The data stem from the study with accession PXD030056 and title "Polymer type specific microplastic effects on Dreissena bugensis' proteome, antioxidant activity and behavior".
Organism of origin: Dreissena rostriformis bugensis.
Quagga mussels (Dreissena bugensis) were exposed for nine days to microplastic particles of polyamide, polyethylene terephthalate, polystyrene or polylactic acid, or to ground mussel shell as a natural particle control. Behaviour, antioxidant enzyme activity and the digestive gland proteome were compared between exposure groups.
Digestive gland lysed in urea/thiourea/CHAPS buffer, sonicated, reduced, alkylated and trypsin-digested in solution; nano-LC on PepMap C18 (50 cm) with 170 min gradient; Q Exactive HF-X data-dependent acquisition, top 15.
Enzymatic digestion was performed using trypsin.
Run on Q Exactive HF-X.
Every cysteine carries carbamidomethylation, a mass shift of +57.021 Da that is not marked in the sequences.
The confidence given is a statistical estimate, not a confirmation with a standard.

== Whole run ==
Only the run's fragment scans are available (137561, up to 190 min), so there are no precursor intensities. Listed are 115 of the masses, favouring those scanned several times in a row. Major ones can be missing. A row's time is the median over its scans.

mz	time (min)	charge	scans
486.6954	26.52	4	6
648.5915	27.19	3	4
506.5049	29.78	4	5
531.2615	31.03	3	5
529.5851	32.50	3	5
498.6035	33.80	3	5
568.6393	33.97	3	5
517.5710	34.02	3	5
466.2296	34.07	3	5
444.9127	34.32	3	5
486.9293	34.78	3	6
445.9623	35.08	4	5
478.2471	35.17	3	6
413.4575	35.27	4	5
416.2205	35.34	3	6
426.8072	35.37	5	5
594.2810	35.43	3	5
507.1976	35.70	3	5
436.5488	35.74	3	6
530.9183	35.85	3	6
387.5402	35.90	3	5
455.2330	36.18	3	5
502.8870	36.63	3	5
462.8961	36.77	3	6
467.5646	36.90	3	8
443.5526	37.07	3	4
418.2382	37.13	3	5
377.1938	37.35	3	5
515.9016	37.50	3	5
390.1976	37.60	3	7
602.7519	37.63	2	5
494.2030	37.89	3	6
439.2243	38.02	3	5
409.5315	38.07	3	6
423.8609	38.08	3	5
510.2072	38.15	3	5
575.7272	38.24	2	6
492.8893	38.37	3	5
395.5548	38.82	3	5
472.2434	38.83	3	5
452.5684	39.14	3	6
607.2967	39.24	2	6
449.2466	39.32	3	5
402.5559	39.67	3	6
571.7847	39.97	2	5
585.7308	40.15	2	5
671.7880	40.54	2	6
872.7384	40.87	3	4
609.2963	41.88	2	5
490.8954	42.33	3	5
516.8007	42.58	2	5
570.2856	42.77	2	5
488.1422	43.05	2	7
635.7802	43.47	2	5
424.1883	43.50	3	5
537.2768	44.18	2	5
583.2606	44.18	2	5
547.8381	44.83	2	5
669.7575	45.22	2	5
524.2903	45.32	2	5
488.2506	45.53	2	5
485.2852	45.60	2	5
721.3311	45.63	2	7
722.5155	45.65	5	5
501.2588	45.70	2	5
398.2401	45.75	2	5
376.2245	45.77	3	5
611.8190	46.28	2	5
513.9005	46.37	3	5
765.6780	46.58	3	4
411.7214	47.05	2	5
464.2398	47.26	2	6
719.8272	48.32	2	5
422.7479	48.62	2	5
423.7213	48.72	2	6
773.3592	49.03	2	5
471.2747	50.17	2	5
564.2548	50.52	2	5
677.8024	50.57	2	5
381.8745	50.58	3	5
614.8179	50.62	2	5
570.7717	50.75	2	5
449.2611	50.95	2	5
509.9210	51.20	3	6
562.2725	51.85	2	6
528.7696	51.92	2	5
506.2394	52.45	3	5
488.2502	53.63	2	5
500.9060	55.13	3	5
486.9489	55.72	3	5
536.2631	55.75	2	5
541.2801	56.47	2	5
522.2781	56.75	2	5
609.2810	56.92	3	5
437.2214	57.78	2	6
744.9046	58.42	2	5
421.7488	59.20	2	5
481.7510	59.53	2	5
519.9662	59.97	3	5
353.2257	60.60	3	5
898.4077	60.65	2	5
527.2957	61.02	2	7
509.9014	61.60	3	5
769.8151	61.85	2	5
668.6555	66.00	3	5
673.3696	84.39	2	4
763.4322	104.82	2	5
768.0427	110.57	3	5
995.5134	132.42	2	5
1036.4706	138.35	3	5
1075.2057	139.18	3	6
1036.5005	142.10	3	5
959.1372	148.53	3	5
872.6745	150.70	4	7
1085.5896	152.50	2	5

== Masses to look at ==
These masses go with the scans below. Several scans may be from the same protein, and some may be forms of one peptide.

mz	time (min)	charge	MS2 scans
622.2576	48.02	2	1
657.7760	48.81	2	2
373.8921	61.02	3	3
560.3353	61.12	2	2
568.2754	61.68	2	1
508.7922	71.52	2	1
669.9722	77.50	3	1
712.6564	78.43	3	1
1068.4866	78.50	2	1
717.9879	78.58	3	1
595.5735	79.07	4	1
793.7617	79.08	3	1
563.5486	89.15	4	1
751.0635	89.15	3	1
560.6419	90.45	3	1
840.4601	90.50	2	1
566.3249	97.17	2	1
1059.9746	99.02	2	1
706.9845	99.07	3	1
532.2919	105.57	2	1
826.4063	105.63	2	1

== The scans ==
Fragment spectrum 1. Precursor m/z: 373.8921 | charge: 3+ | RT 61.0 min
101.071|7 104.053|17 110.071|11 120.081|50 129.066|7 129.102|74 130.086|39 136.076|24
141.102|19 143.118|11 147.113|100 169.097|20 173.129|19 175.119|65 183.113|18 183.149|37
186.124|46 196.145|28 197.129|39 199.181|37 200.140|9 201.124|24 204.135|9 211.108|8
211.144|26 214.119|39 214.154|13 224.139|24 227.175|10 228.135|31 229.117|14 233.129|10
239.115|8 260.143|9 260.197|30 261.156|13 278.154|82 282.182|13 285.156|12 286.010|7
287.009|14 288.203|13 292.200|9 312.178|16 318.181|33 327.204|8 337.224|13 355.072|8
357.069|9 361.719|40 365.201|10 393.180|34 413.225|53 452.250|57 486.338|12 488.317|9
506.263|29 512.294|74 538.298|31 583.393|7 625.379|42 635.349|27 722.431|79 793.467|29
Candidate: INVAPLVTHR 99%
Ions assigned:
imm H 110.071
y(1) 175.119
a(2) 200.140
b(2)-NH3 211.108
b(2) 228.135
internal-APL 282.182
internal-NVA 285.156
y(2) 312.178
b(3) 327.204
y(6)(2+) 361.719
y(3) 413.225
y(4) 512.294
y(5) 625.379
y(6) 722.431
y(7) 793.467

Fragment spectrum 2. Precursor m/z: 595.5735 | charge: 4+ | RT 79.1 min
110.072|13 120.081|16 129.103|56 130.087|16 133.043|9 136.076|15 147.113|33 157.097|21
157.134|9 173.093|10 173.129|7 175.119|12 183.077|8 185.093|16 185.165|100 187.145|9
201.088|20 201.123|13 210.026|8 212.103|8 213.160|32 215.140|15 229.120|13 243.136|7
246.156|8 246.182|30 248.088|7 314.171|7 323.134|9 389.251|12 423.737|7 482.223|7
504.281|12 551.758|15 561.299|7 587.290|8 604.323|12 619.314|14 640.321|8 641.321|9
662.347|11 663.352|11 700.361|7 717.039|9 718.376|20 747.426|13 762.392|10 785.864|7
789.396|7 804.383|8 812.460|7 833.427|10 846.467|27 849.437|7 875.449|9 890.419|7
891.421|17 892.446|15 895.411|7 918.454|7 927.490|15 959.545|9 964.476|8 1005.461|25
Candidate: LVEALCAEHGINLIKVDDNKK 99%
Ions assigned:
imm H 110.072
y(1)-H2O 129.103
y(1)-NH3 130.087
imm C(cam) 133.043
y(1) 147.113
a(2) 185.165
b(2) 213.160
internal-EAL 314.171
y(3) 389.251
y(7)(2+) 423.737
y(4) 504.281
y(5) 619.314
y(6)-H2O 700.361
y(6) 718.376
y(13)(2+) 747.426
y(7) 846.467
y(16)(2+) 927.490
y(8) 959.545

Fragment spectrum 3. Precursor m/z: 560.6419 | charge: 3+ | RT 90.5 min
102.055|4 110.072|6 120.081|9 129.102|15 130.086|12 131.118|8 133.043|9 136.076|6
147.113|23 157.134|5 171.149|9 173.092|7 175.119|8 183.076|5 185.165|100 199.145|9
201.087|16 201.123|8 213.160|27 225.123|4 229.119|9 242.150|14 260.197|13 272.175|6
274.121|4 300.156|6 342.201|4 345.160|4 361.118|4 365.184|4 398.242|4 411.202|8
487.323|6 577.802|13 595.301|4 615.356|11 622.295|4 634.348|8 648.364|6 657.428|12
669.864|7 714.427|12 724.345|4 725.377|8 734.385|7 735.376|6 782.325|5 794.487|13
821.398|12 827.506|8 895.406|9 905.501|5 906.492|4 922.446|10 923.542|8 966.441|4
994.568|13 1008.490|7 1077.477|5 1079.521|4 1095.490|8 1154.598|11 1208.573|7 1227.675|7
Compared with scan 2, this peptide measures about 699.36 Da lighter. Recurring here: that scan's b(2) and y(1). Moved by the same mass, divided by the ion's charge: that scan's y(16)(2+) to 577.802 (y(10)(2+) here).
Candidate: LVEALCAEHGINLIK 99%
Ions assigned:
imm E 102.055
imm H 110.072
y(1)-H2O 129.102
y(1)-NH3 130.086
imm C(cam) 133.043
y(1) 147.113
internal-EA-CO 173.092
internal-EA-H2O 183.076
a(2) 185.165
internal-EA 201.087
internal-VE-CO 201.123
b(2) 213.160
internal-VE 229.119
y(2) 260.197
internal-LC 274.121
internal-VEA 300.156
b(3) 342.201
internal-ALC 345.160
internal-CAE 361.118
internal-GINL 398.242
y(4) 487.323
y(10)(2+) 577.802
y(11)(2+) 634.348
y(6) 657.428
y(12)(2+) 669.864
y(13)-H2O(2+) 725.377
y(13)(2+) 734.385
y(7) 794.487
y(9) 994.568
y(10) 1154.598
Probable co-eluting peptide: IQIVGDDLLVTNPKR (3+, m/z 560.99): y(1) 175.119, b(2) 242.150, y(5) 615.356, y(6) 714.427, y(7) 827.506, y(11) 1227.675

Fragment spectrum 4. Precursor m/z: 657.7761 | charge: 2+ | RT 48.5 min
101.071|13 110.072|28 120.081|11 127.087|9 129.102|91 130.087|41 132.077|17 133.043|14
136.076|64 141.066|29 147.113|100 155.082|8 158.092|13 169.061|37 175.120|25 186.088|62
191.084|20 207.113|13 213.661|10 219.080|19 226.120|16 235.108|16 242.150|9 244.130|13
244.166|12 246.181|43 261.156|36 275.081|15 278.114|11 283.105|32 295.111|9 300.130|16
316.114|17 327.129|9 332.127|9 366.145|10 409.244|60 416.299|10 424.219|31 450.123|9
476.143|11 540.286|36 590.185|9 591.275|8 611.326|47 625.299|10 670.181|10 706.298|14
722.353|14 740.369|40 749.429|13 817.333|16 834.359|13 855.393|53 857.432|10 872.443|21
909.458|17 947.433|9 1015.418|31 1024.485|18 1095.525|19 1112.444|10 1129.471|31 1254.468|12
Candidate: ANNCDEAMYVK 99%
Ions assigned:
y(1)-H2O 129.102
y(1)-NH3 130.087
imm C(cam) 133.043
imm Y 136.076
y(1) 147.113
a(2) 158.092
b(2)-NH3 169.061
b(2) 186.088
y(2) 246.181
internal-NC 275.081
b(3)-NH3 283.105
internal-MY 295.111
b(3) 300.130
internal-DEA 316.114
internal-EAM 332.127
y(3) 409.244
internal-CDEA 476.143
y(4) 540.286
y(5) 611.326
y(6)-H2O 722.353
y(6) 740.369
y(7) 855.393
y(8) 1015.418
y(9)-NH3 1112.444
y(9) 1129.471

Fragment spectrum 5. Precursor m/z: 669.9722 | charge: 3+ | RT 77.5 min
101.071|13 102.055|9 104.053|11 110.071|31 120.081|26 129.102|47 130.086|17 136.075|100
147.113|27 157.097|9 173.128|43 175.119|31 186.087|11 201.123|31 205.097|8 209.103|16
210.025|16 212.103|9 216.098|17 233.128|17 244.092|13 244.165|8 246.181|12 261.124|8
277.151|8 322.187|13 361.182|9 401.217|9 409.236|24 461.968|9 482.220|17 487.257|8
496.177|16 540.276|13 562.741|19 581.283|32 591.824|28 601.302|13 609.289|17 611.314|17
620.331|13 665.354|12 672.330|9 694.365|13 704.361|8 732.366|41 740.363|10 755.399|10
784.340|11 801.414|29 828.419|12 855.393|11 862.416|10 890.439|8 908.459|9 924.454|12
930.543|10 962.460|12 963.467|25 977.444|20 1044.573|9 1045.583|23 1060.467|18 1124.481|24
Relative to scan 4, this peptide measures about 693.36 Da heavier. Shared peaks include that scan's y(1), y(2), y(4), y(5), y(6) and y(7).
Candidate: AHLCVLANNCDEAMYVK 99%
Ions assigned:
imm E 102.055
imm M 104.053
imm H 110.071
y(1)-H2O 129.102
y(1)-NH3 130.086
imm Y 136.075
y(1) 147.113
b(2) 209.103
y(2) 246.181
b(3) 322.187
b(4) 482.220
y(4) 540.276
b(5) 581.283
y(5) 611.314
b(6) 694.365
y(6) 740.363
y(7) 855.393
b(8)-NH3 862.416

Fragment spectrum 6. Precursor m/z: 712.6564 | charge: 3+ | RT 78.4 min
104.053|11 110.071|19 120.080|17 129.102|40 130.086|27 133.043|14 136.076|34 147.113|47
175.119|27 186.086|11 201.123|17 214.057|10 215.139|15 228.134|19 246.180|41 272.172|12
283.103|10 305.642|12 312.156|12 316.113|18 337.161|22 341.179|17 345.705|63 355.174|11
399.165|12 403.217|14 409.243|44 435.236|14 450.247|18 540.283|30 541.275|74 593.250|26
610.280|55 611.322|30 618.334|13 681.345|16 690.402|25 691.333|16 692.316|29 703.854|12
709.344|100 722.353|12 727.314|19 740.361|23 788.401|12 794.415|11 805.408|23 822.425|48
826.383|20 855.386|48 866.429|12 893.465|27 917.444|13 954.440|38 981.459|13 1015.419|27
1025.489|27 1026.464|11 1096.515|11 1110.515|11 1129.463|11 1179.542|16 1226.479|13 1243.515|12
Relative to scan 5, the neutral mass is about 128.05 Da heavier. Recurring here: scan 5's y(1), y(2), y(4), y(5), y(6) and y(7). Moved by the same mass: that scan's b(2) to 337.161 (b(3) here), b(3) to 450.247 (b(4) here), b(4) to 610.280 (b(5) here), b(5) to 709.344 (b(6) here), b(6) to 822.425 (b(7) here).
Candidate: QAHLCVLANNCDEAMYVK 99%
Ions assigned:
imm M 104.053
imm H 110.071
y(1)-H2O 129.102
y(1)-NH3 130.086
imm C(cam) 133.043
imm Y 136.076
y(1) 147.113
internal-AN 186.086
y(2) 246.180
b(5)(2+) 305.642
internal-DEA 316.113
b(3) 337.161
b(6)(2+) 355.174
y(3) 409.243
b(4) 450.247
y(4) 540.283
b(5)-NH3 593.250
b(5) 610.280
y(5) 611.322
a(6) 681.345
b(6)-H2O 691.333
b(6)-NH3 692.316
b(6) 709.344
y(6)-H2O 722.353
y(6) 740.361
b(7)-NH3 805.408
b(7) 822.425
y(7) 855.386
b(8) 893.465
y(8) 1015.419
y(9) 1129.463
y(10)-NH3 1226.479
y(10) 1243.515

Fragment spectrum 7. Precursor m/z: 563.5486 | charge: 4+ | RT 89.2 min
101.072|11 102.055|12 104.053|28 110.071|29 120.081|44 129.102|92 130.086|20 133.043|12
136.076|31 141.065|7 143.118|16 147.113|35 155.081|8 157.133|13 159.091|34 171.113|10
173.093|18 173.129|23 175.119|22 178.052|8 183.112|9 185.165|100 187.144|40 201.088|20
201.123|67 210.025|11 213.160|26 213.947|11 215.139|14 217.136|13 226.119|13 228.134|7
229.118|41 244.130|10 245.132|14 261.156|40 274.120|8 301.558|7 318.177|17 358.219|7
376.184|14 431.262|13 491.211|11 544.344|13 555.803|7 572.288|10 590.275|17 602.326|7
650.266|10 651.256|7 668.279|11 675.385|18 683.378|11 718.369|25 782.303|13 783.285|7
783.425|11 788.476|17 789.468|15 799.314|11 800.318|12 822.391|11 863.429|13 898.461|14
Compared with scan 2, this peptide measures about 128.10 Da lighter. The peaks in common include scan 2's b(2) and y(1). Shifted by that mass: that scan's y(3) to 261.156 (y(2) here), y(4) to 376.184 (y(3) here), y(5) to 491.211 (y(4) here), y(6) to 590.275 (y(5) here), y(7) to 718.369 (y(6) here).
Candidate: LVEALCAEHGINLIKVDDNK 99%
Ions assigned:
imm E 102.055
imm H 110.071
y(1)-H2O 129.102
y(1)-NH3 130.086
imm C(cam) 133.043
y(1) 147.113
a(2) 185.165
b(2) 213.160
y(2)-NH3 244.130
y(2) 261.156
y(3) 376.184
y(4) 491.211
y(5) 590.275
y(12)(2+) 683.378
y(6) 718.369
y(14)(2+) 783.425
y(15)(2+) 863.429
Probable co-eluting peptide: QHSNSNMVIMLIGNK (3+, m/z 562.62): y(3) 318.177, y(4) 431.262, y(5) 544.344, y(6) 675.385, b(7) 799.314

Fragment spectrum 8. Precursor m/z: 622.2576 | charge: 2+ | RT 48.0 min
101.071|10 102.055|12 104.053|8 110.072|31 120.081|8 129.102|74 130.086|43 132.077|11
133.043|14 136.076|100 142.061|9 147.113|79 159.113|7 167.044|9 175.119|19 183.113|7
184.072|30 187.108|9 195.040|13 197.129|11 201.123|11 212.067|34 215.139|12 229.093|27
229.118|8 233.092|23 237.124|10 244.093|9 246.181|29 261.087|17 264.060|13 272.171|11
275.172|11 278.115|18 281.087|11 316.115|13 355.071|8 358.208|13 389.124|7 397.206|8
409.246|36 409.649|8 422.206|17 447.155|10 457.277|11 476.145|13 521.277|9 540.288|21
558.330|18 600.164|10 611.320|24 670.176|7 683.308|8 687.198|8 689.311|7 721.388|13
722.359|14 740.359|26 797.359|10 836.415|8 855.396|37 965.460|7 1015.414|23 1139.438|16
Relative to scan 4, this peptide measures about 71.04 Da lighter. The peaks in common include that scan's y(1), y(2), y(3), y(4), y(5), y(6), y(7) and y(8). Moved by the same mass: that scan's b(3) to 229.093 (b(2) here).
Candidate: NNCDEAMYVK 99%
Ions assigned:
imm E 102.055
imm M 104.053
y(1)-H2O 129.102
y(1)-NH3 130.086
imm C(cam) 133.043
imm Y 136.076
y(1) 147.113
b(2)-NH3 212.067
b(2) 229.093
y(2) 246.181
internal-DEA 316.115
b(3) 389.124
y(3) 409.246
internal-DEAM 447.155
internal-CDEA 476.145
y(4) 540.288
y(5) 611.320
b(6)-NH3 687.198
y(6)-H2O 722.359
y(6) 740.359
y(7) 855.396
y(8) 1015.414

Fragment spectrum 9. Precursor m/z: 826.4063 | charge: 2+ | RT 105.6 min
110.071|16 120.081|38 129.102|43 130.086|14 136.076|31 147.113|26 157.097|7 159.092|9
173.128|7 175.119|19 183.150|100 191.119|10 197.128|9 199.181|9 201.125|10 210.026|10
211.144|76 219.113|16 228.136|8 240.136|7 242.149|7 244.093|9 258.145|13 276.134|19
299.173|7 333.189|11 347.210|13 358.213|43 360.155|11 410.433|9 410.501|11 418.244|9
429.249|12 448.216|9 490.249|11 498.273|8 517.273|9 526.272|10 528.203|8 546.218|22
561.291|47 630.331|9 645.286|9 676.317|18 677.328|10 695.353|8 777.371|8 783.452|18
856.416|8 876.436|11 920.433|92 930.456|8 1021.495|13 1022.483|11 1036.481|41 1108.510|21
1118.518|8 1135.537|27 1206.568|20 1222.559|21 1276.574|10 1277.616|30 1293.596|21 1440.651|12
Candidate: AFGVAAVCVTDIDASR 99%
Ions assigned:
imm F 120.081
y(1) 175.119
a(2) 191.119
b(2) 219.113
internal-GVA 228.136
internal-VAA 242.149
b(3) 276.134
internal-GVAA 299.173
y(3) 333.189
y(4) 448.216
b(6) 517.273
y(5) 561.291
y(6) 676.317
y(7) 777.371
y(8) 876.436
y(9) 1036.481
y(10)-NH3 1118.518
y(10) 1135.537
y(11) 1206.568
y(12) 1277.616

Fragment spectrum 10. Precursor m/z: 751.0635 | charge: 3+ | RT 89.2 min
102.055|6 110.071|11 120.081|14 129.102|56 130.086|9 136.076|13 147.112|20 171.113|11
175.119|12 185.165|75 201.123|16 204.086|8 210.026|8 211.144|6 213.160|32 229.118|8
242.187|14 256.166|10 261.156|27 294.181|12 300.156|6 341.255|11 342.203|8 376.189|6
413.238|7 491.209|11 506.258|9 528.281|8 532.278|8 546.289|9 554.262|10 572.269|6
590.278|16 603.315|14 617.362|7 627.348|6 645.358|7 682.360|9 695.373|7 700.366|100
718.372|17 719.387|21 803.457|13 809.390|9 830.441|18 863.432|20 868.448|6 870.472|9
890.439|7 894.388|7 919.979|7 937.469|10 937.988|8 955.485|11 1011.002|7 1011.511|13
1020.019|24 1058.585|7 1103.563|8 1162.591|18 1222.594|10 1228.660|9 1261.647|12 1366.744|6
The same neutral mass as scan 7, in a different charge state and at about the same time. The peaks in common include that scan's b(2), y(1), y(2), y(4), y(5), y(6) and y(15)(2+).
Candidate: LVEALCAEHGINLIKVDDNK 99%
Ions assigned:
imm E 102.055
imm H 110.071
y(1)-H2O 129.102
y(1)-NH3 130.086
y(1) 147.112
internal-GI 171.113
a(2) 185.165
internal-VE-CO 201.123
b(2) 213.160
internal-VE 229.118
y(2) 261.156
internal-VEA 300.156
b(3) 342.203
b(4) 413.238
y(4) 491.209
y(5)-H2O 572.269
y(5) 590.278
y(6)-H2O 700.366
y(6) 718.372
y(15)(2+) 863.432
y(16)(2+) 919.979
y(17)(2+) 955.485
y(18)-H2O(2+) 1011.002
y(18)-NH3(2+) 1011.511
y(18)(2+) 1020.019
y(9) 1058.585
Probable co-eluting peptide: LKVYEGIPPPFDK (2+, m/z 751.92): b(2) 242.187, b(3) 341.255, y(4) 506.258, y(5) 603.315, y(8) 870.472, y(11) 1261.647

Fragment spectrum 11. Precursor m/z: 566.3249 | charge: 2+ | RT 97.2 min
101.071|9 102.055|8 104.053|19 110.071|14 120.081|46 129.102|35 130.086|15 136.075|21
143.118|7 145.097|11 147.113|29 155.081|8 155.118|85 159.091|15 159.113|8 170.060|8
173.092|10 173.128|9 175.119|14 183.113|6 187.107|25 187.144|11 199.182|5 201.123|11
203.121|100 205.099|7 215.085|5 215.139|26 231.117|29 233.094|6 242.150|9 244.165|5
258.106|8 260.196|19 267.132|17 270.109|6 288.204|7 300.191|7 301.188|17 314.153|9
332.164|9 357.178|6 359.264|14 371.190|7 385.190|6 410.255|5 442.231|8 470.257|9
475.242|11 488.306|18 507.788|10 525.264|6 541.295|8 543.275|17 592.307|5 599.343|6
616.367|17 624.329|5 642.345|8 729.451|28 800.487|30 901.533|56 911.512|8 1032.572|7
Candidate: VMTALQEVLK 99%
Ions assigned:
imm Q 101.071
imm E 102.055
imm M 104.053
y(1)-H2O 129.102
y(1)-NH3 130.086
internal-TA-CO 145.097
y(1) 147.113
internal-TA-H2O 155.081
internal-TA 173.092
a(2) 203.121
internal-MT-CO 205.099
internal-MT-H2O 215.085
b(2) 231.117
internal-MT 233.094
internal-LQ 242.150
internal-QE 258.106
y(2) 260.196
b(3)-H2O 314.153
b(3) 332.164
internal-QEV 357.178
y(3) 359.264
internal-LQE 371.190
b(4)-H2O 385.190
internal-ALQE 442.231
internal-LQEV 470.257
y(4) 488.306
y(9)-H2O(2+) 507.788
y(5)-NH3 599.343
y(5) 616.367
y(6) 729.451
y(7) 800.487
y(8) 901.533
y(9) 1032.572

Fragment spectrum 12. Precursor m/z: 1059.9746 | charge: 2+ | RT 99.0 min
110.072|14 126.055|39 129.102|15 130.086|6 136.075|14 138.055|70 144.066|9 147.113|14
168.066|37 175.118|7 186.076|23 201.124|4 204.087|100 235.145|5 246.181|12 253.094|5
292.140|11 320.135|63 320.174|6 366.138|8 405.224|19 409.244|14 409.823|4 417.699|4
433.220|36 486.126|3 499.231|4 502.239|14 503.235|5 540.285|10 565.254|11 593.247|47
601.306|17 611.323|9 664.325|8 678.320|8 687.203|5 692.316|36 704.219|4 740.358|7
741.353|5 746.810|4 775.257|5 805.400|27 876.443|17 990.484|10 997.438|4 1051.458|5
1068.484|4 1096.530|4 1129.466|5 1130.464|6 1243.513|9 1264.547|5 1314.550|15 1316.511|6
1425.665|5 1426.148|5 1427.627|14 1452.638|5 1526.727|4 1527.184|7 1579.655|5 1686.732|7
Compared with scan 6, the neutral mass is about 17.01 Da lighter. The peaks in common include scan 6's y(1), y(2), y(3), y(4), y(5), y(6), y(9) and y(10). Moved by the same mass: scan 6's b(6) to 692.316, b(7) to 805.400, b(8) to 876.443.
Candidate: (pyro)-QAHLCVLANNCDEAMYVK 99%
Ions assigned:
imm H 110.072
y(1)-H2O 129.102
y(1)-NH3 130.086
imm Y 136.075
y(1) 147.113
y(2) 246.181
a(3) 292.140
b(3) 320.135
a(4) 405.224
y(3) 409.244
b(4) 433.220
y(4) 540.285
a(5) 565.254
b(5) 593.247
y(5) 611.323
a(6) 664.325
b(6) 692.316
y(6) 740.358
b(7) 805.400
b(8) 876.443
b(9) 990.484
prec-NH3(2+) 1051.458
y(9) 1129.466
y(9) M+1 1130.464
y(10) 1243.513
b(11) 1264.547
y(11) 1314.550
y(12) 1427.627
b(14) 1579.655
y(14) 1686.732

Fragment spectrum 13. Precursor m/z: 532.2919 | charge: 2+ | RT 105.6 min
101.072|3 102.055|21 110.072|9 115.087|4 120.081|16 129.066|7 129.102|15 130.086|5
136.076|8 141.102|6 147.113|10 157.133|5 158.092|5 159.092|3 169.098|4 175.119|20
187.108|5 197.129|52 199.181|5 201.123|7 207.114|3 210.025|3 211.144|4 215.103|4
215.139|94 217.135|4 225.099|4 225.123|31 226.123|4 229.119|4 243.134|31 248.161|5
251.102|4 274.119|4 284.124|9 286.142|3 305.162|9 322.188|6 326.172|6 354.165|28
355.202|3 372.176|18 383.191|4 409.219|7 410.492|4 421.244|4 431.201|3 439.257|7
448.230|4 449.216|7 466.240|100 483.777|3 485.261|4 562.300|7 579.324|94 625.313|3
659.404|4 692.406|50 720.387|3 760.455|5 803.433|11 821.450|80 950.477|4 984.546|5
Candidate: EIEILGSFR 99%
Ions assigned:
a(1) 102.055
imm F 120.081
y(1)-NH3 158.092
y(1) 175.119
a(2) 215.139
b(2)-H2O 225.123
b(2) 243.134
y(2)-NH3 305.162
y(2) 322.188
b(3)-H2O 354.165
b(3) 372.176
y(3) 409.219
y(4)-H2O 448.230
y(4)-NH3 449.216
y(4) 466.240
b(4) 485.261
y(5)-NH3 562.300
y(5) 579.324
y(6) 692.406
y(7)-H2O 803.433
y(7) 821.450

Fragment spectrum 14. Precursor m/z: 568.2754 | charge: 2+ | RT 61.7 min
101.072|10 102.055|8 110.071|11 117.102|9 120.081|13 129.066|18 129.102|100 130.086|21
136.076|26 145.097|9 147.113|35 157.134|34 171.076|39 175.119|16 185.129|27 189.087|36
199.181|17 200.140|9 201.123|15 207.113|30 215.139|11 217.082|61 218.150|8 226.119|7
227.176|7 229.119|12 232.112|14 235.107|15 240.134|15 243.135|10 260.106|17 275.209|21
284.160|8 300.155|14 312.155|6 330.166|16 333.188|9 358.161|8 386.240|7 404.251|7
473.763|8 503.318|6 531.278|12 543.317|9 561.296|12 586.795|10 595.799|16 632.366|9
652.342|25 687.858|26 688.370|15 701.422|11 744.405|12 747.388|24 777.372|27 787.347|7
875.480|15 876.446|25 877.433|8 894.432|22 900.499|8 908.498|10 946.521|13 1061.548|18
Against scan 9, this peptide measures about 516.26 Da lighter. Recurring here: scan 9's y(1), y(3), y(5), y(7) and y(8).
Candidate: VCVTDIDASR 80%
Ions assigned:
y(1) 175.119
a(2) 232.112
b(2) 260.106
y(3) 333.188
y(5) 561.296
y(7) 777.372
y(8) 876.446

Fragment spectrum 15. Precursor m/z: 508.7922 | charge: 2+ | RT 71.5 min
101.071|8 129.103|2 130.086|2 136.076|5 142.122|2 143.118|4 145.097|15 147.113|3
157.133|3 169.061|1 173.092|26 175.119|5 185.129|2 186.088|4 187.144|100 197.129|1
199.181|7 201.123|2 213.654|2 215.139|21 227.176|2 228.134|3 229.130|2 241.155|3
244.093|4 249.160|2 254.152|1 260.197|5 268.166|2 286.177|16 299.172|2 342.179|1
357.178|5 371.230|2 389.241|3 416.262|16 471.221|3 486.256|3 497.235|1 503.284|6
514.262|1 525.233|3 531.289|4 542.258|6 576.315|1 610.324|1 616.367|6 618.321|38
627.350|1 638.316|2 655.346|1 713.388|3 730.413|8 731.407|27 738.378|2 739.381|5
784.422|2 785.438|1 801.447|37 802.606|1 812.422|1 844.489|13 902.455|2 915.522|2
Candidate: TALISDGLAR 99%
Ions assigned:
a(2) 145.097
b(2) 173.092
y(1) 175.119
y(2)-NH3 229.130
b(3)-H2O 268.166
b(3) 286.177
internal-DGLA 357.178
y(4) 416.262
y(5)-NH3 514.262
y(5) 531.289
y(6) 618.321
y(7)-H2O 713.388
y(7) 731.407
y(8) 844.489
y(9) 915.522

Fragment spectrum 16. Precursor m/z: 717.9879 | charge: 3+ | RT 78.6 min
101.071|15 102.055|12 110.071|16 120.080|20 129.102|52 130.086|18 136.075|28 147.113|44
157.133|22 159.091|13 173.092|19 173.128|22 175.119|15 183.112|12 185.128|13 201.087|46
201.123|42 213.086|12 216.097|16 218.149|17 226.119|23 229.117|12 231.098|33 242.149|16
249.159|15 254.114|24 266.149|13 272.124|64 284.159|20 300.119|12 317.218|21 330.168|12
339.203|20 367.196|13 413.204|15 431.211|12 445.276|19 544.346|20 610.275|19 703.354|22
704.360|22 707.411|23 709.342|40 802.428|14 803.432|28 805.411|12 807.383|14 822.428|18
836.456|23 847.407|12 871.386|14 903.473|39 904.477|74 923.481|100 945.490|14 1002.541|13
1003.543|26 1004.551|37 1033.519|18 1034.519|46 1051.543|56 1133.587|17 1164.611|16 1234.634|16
Relative to scan 6, this peptide measures about 15.99 Da heavier. The peaks in common include scan 6's b(5), b(6), b(7) and y(1). Moved by the same mass: that scan's y(7) to 871.386.
Candidate: QAHLCVLANNCDEAM(ox)YVK 90%
Ions assigned:
a(1) 101.071
imm E 102.055
imm H 110.071
y(1)-H2O 129.102
y(1)-NH3 130.086
imm Y 136.075
y(1) 147.113
b(5) 610.275
b(6) 709.342
y(7)-CH4SO 807.383
b(7) 822.428
y(7) 871.386
Probable co-eluting peptide: LSTEVTVEDQLAK (2+, m/z 716.88): b(2) 201.123, y(2) 218.149, b(4) 431.211, y(7) 802.428, y(8) 903.473, y(9) 1002.541

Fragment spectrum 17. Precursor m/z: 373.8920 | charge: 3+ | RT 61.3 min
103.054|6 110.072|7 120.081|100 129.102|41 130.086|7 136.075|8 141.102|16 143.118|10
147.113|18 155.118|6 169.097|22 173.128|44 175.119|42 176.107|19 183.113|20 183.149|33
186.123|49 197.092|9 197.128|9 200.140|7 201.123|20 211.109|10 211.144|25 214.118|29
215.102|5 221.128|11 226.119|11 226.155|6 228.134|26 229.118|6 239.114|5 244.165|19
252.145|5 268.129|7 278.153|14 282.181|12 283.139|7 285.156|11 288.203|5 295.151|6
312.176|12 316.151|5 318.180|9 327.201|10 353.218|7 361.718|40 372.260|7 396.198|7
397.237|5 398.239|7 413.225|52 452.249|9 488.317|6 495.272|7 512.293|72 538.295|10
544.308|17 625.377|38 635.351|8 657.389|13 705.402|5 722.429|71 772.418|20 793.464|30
Same precursor as scan 1 and at about the same time. The peaks in common include scan 1's y(1), y(2), y(3), y(4), y(5), y(6), y(6)(2+) and y(7).
Candidate: INVAPLVTHR 99%
Ions assigned:
imm H 110.072
y(1) 175.119
a(2) 200.140
b(2)-NH3 211.109
b(2) 228.134
internal-APL 282.181
internal-NVA 285.156
y(2)-NH3 295.151
y(2) 312.176
b(3) 327.201
y(6)(2+) 361.718
y(3)-NH3 396.198
y(7)(2+) 397.237
b(4) 398.239
y(3) 413.225
y(4) 512.293
y(5) 625.377
y(6)-NH3 705.402
y(6) 722.429
y(7) 793.464
Probable co-eluting peptide: FTVDLGDKPK (3+, m/z 373.87): y(1) 147.113, y(2) 244.165, y(3) 372.260, y(5) 544.308, y(6) 657.389, y(7) 772.418

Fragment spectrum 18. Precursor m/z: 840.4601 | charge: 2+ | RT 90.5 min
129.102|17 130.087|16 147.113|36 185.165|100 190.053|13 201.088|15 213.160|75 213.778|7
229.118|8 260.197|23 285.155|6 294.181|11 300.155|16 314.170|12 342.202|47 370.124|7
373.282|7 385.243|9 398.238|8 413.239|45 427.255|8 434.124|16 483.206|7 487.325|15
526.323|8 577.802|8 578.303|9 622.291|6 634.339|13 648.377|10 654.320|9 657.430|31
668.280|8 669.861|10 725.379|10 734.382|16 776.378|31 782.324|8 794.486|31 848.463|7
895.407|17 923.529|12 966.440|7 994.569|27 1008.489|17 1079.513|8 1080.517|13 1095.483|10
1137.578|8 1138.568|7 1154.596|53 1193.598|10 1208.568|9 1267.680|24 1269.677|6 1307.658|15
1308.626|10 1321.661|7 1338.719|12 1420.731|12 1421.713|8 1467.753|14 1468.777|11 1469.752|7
The same neutral mass as scan 3, at another charge and at about the same time. Recurring here: that scan's y(6), y(7), y(9), y(10), y(10)(2+), y(11)(2+), y(12)(2+) and y(13)(2+).
Candidate: LVEALCAEHGINLIK 99%
Ions assigned:
y(1)-H2O 129.102
y(1)-NH3 130.087
y(1) 147.113
a(2) 185.165
internal-EA 201.088
b(2) 213.160
internal-VE 229.118
y(2) 260.197
internal-GIN 285.155
internal-VEA 300.155
internal-EAL 314.170
b(3) 342.202
y(3) 373.282
a(4) 385.243
internal-GINL 398.238
b(4) 413.239
y(4) 487.325
b(5) 526.323
y(10)(2+) 577.802
y(10)(2+) M+1 578.303
y(11)(2+) 634.339
b(12)(2+) 654.320
y(6) 657.430
y(12)(2+) 669.861
y(13)-H2O(2+) 725.379
y(13)(2+) 734.382
y(7) 794.486
y(8) 923.529
y(9) 994.569
b(10) 1080.517
y(10)-NH3 1137.578
y(10) 1154.596
b(11) 1193.598
y(11) 1267.680
y(12) 1338.719
b(13) 1420.731
y(13) 1467.753

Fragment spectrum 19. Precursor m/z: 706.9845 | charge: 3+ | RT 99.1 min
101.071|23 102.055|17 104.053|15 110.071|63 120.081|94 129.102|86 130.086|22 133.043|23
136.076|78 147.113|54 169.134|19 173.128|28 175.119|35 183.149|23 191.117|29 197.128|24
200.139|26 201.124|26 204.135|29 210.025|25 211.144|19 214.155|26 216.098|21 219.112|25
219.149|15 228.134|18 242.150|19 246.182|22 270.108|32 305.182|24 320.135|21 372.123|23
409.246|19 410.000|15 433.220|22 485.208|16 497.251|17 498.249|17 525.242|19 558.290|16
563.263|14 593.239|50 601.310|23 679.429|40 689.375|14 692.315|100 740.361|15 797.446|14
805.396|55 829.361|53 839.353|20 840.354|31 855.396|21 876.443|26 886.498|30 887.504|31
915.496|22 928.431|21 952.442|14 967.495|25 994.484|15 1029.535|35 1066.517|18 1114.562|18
The same neutral mass as scan 12, in a different charge state and at about the same time. Recurring here: scan 12's b(5), b(6), b(7), b(8), y(1), y(2), y(3) and y(6).
Candidate: (pyro)-QAHLCVLANNCDEAMYVK 99%
Ions assigned:
imm Q 101.071
imm E 102.055
imm M 104.053
imm H 110.071
y(1)-H2O 129.102
y(1)-NH3 130.086
imm C(cam) 133.043
imm Y 136.076
y(1) 147.113
y(2) 246.182
b(3) 320.135
y(3) 409.246
b(4) 433.220
b(5) 593.239
b(6) 692.315
y(6) 740.361
b(7) 805.396
y(7) 855.396
b(8) 876.443

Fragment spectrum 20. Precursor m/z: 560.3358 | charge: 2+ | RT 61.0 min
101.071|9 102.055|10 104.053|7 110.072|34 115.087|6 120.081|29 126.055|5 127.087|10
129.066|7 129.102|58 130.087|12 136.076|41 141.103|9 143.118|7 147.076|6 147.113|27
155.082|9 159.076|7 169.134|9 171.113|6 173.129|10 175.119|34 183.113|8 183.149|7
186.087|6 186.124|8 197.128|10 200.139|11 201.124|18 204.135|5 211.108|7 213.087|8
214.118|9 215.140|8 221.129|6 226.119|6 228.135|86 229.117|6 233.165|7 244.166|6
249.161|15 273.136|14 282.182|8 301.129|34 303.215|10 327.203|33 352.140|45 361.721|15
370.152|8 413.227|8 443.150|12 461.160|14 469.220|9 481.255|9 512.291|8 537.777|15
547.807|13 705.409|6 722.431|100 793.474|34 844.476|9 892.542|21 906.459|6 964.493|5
Same neutral mass as scan 1, in a different charge state and at about the same time. Recurring here: that scan's b(2), b(3), y(1), y(3), y(4), y(6), y(6)(2+) and y(7).
Candidate: INVAPLVTHR 99%
Ions assigned:
imm H 110.072
y(1) 175.119
a(2) 200.139
b(2)-NH3 211.108
b(2) 228.135
internal-APL 282.182
b(3) 327.203
y(6)(2+) 361.721
y(3) 413.227
y(4) 512.291
y(6)-NH3 705.409
y(6) 722.431
y(7) 793.474
y(8) 892.542

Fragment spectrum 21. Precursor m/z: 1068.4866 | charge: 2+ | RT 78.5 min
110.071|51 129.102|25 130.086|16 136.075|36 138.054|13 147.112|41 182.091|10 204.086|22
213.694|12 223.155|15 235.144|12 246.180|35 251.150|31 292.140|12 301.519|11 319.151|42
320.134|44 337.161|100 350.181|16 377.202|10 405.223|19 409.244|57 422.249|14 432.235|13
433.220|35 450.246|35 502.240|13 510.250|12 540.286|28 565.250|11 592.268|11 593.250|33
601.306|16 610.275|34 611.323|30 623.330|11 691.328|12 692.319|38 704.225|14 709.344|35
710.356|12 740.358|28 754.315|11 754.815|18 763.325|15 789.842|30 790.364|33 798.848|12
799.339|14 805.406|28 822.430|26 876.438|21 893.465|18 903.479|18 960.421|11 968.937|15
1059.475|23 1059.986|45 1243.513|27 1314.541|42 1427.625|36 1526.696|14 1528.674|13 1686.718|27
The same neutral mass as scan 6, in a different charge state and at about the same time. The peaks in common include that scan's b(8), y(1), y(2), y(3), y(4), y(5), y(6) and y(10).
Candidate: QAHLCVLANNCDEAMYVK 99%
Ions assigned:
imm H 110.071
y(1)-H2O 129.102
y(1)-NH3 130.086
imm Y 136.075
y(1) 147.112
b(2)-H2O 182.091
internal-HL-CO 223.155
y(2) 246.180
internal-HL 251.150
b(3)-H2O 319.151
b(3)-NH3 320.134
b(3) 337.161
y(3) 409.244
a(4) 422.249
b(4)-H2O 432.235
b(4)-NH3 433.220
b(4) 450.246
internal-HLCV 510.250
y(4) 540.286
b(5)-H2O 592.268
b(5)-NH3 593.250
b(5) 610.275
y(5) 611.323
b(6)-H2O 691.328
b(6)-NH3 692.319
b(6) 709.344
y(6) 740.358
b(13)-H2O(2+) 754.315
b(13)-NH3(2+) 754.815
b(13)(2+) 763.325
b(14)-H2O(2+) 789.842
b(14)(2+) 798.848
b(7)-NH3 805.406
b(7) 822.430
b(8)-NH3 876.438
b(8) 893.465
y(16)-NH3(2+) 960.421
y(16)(2+) 968.937
prec-H2O(2+) 1059.475
y(10) 1243.513
y(11) 1314.541
y(12) 1427.625
y(13) 1526.696
y(14) 1686.718

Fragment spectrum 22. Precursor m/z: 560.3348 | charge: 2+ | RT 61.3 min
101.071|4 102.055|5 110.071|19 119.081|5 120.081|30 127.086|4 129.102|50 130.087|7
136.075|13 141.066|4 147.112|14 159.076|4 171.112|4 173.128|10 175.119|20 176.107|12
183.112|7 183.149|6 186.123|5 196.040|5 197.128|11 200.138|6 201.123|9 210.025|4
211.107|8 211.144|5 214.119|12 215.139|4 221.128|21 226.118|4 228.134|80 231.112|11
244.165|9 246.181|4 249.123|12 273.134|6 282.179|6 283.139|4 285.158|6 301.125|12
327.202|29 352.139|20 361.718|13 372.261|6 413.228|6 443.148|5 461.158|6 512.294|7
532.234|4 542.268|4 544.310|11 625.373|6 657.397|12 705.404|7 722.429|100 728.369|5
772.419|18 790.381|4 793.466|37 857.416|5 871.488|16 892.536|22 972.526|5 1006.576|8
Same neutral mass as scan 1, at another charge and at about the same time. Recurring here: scan 1's b(3), y(1), y(3), y(4), y(5), y(6), y(6)(2+) and y(7).
Candidate: INVAPLVTHR 99%
Ions assigned:
imm H 110.071
internal-VA 171.112
internal-VT-CO 173.128
y(1) 175.119
internal-VT-H2O 183.112
internal-PL-CO 183.149
internal-NV-CO 186.123
a(2) 200.138
internal-VT 201.123
b(2)-NH3 211.107
internal-PL 211.144
internal-NV 214.119
b(2) 228.134
internal-APL 282.179
b(3) 327.202
y(6)(2+) 361.718
y(3) 413.228
y(4) 512.294
y(5) 625.373
y(6)-NH3 705.404
y(6) 722.429
y(7) 793.466
y(8) 892.536
y(9) 1006.576
Probable co-eluting peptide: FTVDLGDKPK (2+, m/z 560.31): y(1) 147.112, y(2) 244.165, b(2) 249.123, y(3) 372.261, y(5) 544.310, y(7) 772.419, y(8) 871.488

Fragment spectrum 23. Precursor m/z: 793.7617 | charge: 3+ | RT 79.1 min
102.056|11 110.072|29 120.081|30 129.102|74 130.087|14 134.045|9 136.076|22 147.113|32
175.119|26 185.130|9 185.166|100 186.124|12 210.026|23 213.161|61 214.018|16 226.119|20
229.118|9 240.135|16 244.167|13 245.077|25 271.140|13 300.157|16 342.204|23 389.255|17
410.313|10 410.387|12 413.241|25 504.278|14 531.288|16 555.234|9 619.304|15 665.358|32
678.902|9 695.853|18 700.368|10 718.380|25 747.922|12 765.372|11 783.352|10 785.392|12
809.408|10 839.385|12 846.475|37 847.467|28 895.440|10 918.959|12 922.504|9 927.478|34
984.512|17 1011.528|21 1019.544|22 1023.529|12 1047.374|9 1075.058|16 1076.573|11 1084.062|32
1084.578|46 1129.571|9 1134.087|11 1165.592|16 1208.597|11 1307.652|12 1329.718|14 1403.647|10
The same neutral mass as scan 2, in a different charge state and at about the same time. The peaks in common include that scan's b(2), y(1), y(3), y(4), y(5), y(6), y(7) and y(16)(2+).
Candidate: LVEALCAEHGINLIKVDDNKK 99%
Ions assigned:
imm E 102.056
imm H 110.072
y(1)-H2O 129.102
y(1)-NH3 130.087
y(1) 147.113
internal-AL 185.130
a(2) 185.166
b(2) 213.161
internal-VE 229.118
internal-VEA 300.157
b(3) 342.204
y(3) 389.255
b(4) 413.241
y(4) 504.278
y(5) 619.304
y(12)(2+) 678.902
y(6)-H2O 700.368
y(6) 718.380
y(7) 846.475
y(15)(2+) 847.467
y(16)-NH3(2+) 918.959
y(16)(2+) 927.478
y(18)(2+) 1019.544
y(19)-H2O(2+) 1075.058
y(19)(2+) 1084.062
b(12) 1307.652

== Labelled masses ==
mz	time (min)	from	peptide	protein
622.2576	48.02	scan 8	NNCDEAMYVK	40S ribosomal protein S12 (A0A9D4KXU1)
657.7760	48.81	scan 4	ANNCDEAMYVK	40S ribosomal protein S12 (A0A9D4KXU1)
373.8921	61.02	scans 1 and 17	INVAPLVTHR	Sorbitol dehydrogenase (A0A9D4HMZ2)
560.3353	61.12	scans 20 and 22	INVAPLVTHR	Sorbitol dehydrogenase (A0A9D4HMZ2)
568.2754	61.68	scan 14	VCVTDIDASR (uncertain)	Sorbitol dehydrogenase (A0A9D4HMZ2), if the peptide is right
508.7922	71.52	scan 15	TALISDGLAR	40S ribosomal protein S12 (A0A9D4KXU1)
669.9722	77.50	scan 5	AHLCVLANNCDEAMYVK	40S ribosomal protein S12 (A0A9D4KXU1)
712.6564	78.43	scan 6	QAHLCVLANNCDEAMYVK	40S ribosomal protein S12 (A0A9D4KXU1)
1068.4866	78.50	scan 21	QAHLCVLANNCDEAMYVK	40S ribosomal protein S12 (A0A9D4KXU1)
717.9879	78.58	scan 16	QAHLCVLANNCDEAM(ox)YVK	40S ribosomal protein S12 (A0A9D4KXU1)
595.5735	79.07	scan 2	LVEALCAEHGINLIKVDDNKK	40S ribosomal protein S12 (A0A9D4KXU1)
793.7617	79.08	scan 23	LVEALCAEHGINLIKVDDNKK	40S ribosomal protein S12 (A0A9D4KXU1)
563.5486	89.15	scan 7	LVEALCAEHGINLIKVDDNK	40S ribosomal protein S12 (A0A9D4KXU1)
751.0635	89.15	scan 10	LVEALCAEHGINLIKVDDNK	40S ribosomal protein S12 (A0A9D4KXU1)
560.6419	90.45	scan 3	LVEALCAEHGINLIK	40S ribosomal protein S12 (A0A9D4KXU1)
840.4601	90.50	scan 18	LVEALCAEHGINLIK	40S ribosomal protein S12 (A0A9D4KXU1)
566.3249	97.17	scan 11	VMTALQEVLK	40S ribosomal protein S12 (A0A9D4KXU1)
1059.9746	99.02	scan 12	(pyro)-QAHLCVLANNCDEAMYVK	40S ribosomal protein S12 (A0A9D4KXU1)
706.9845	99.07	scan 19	(pyro)-QAHLCVLANNCDEAMYVK	40S ribosomal protein S12 (A0A9D4KXU1)
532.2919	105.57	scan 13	EIEILGSFR	Sorbitol dehydrogenase (A0A9D4HMZ2)
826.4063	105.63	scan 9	AFGVAAVCVTDIDASR	Sorbitol dehydrogenase (A0A9D4HMZ2)

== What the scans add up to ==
- Scans 1, 9, 13, 17, 20 and 22: 3 peptides of Sorbitol dehydrogenase (DPMN_051094, A0A9D4HMZ2, Dreissena polymorpha). These scans cover residues 157-172, 255-263 and 280-289 of its 317 residues. Scan 14 may belong here too.
- Scans 2, 3, 4, 5, 6, 7, 8, 10, 11, 12, 15, 16, 18, 19, 21 and 23: 9 peptides of 40S ribosomal protein S12 (DPMN_089879, A0A9D4KXU1, Dreissena polymorpha). These scans cover residues 25-44 and 57-95 of its 143 residues.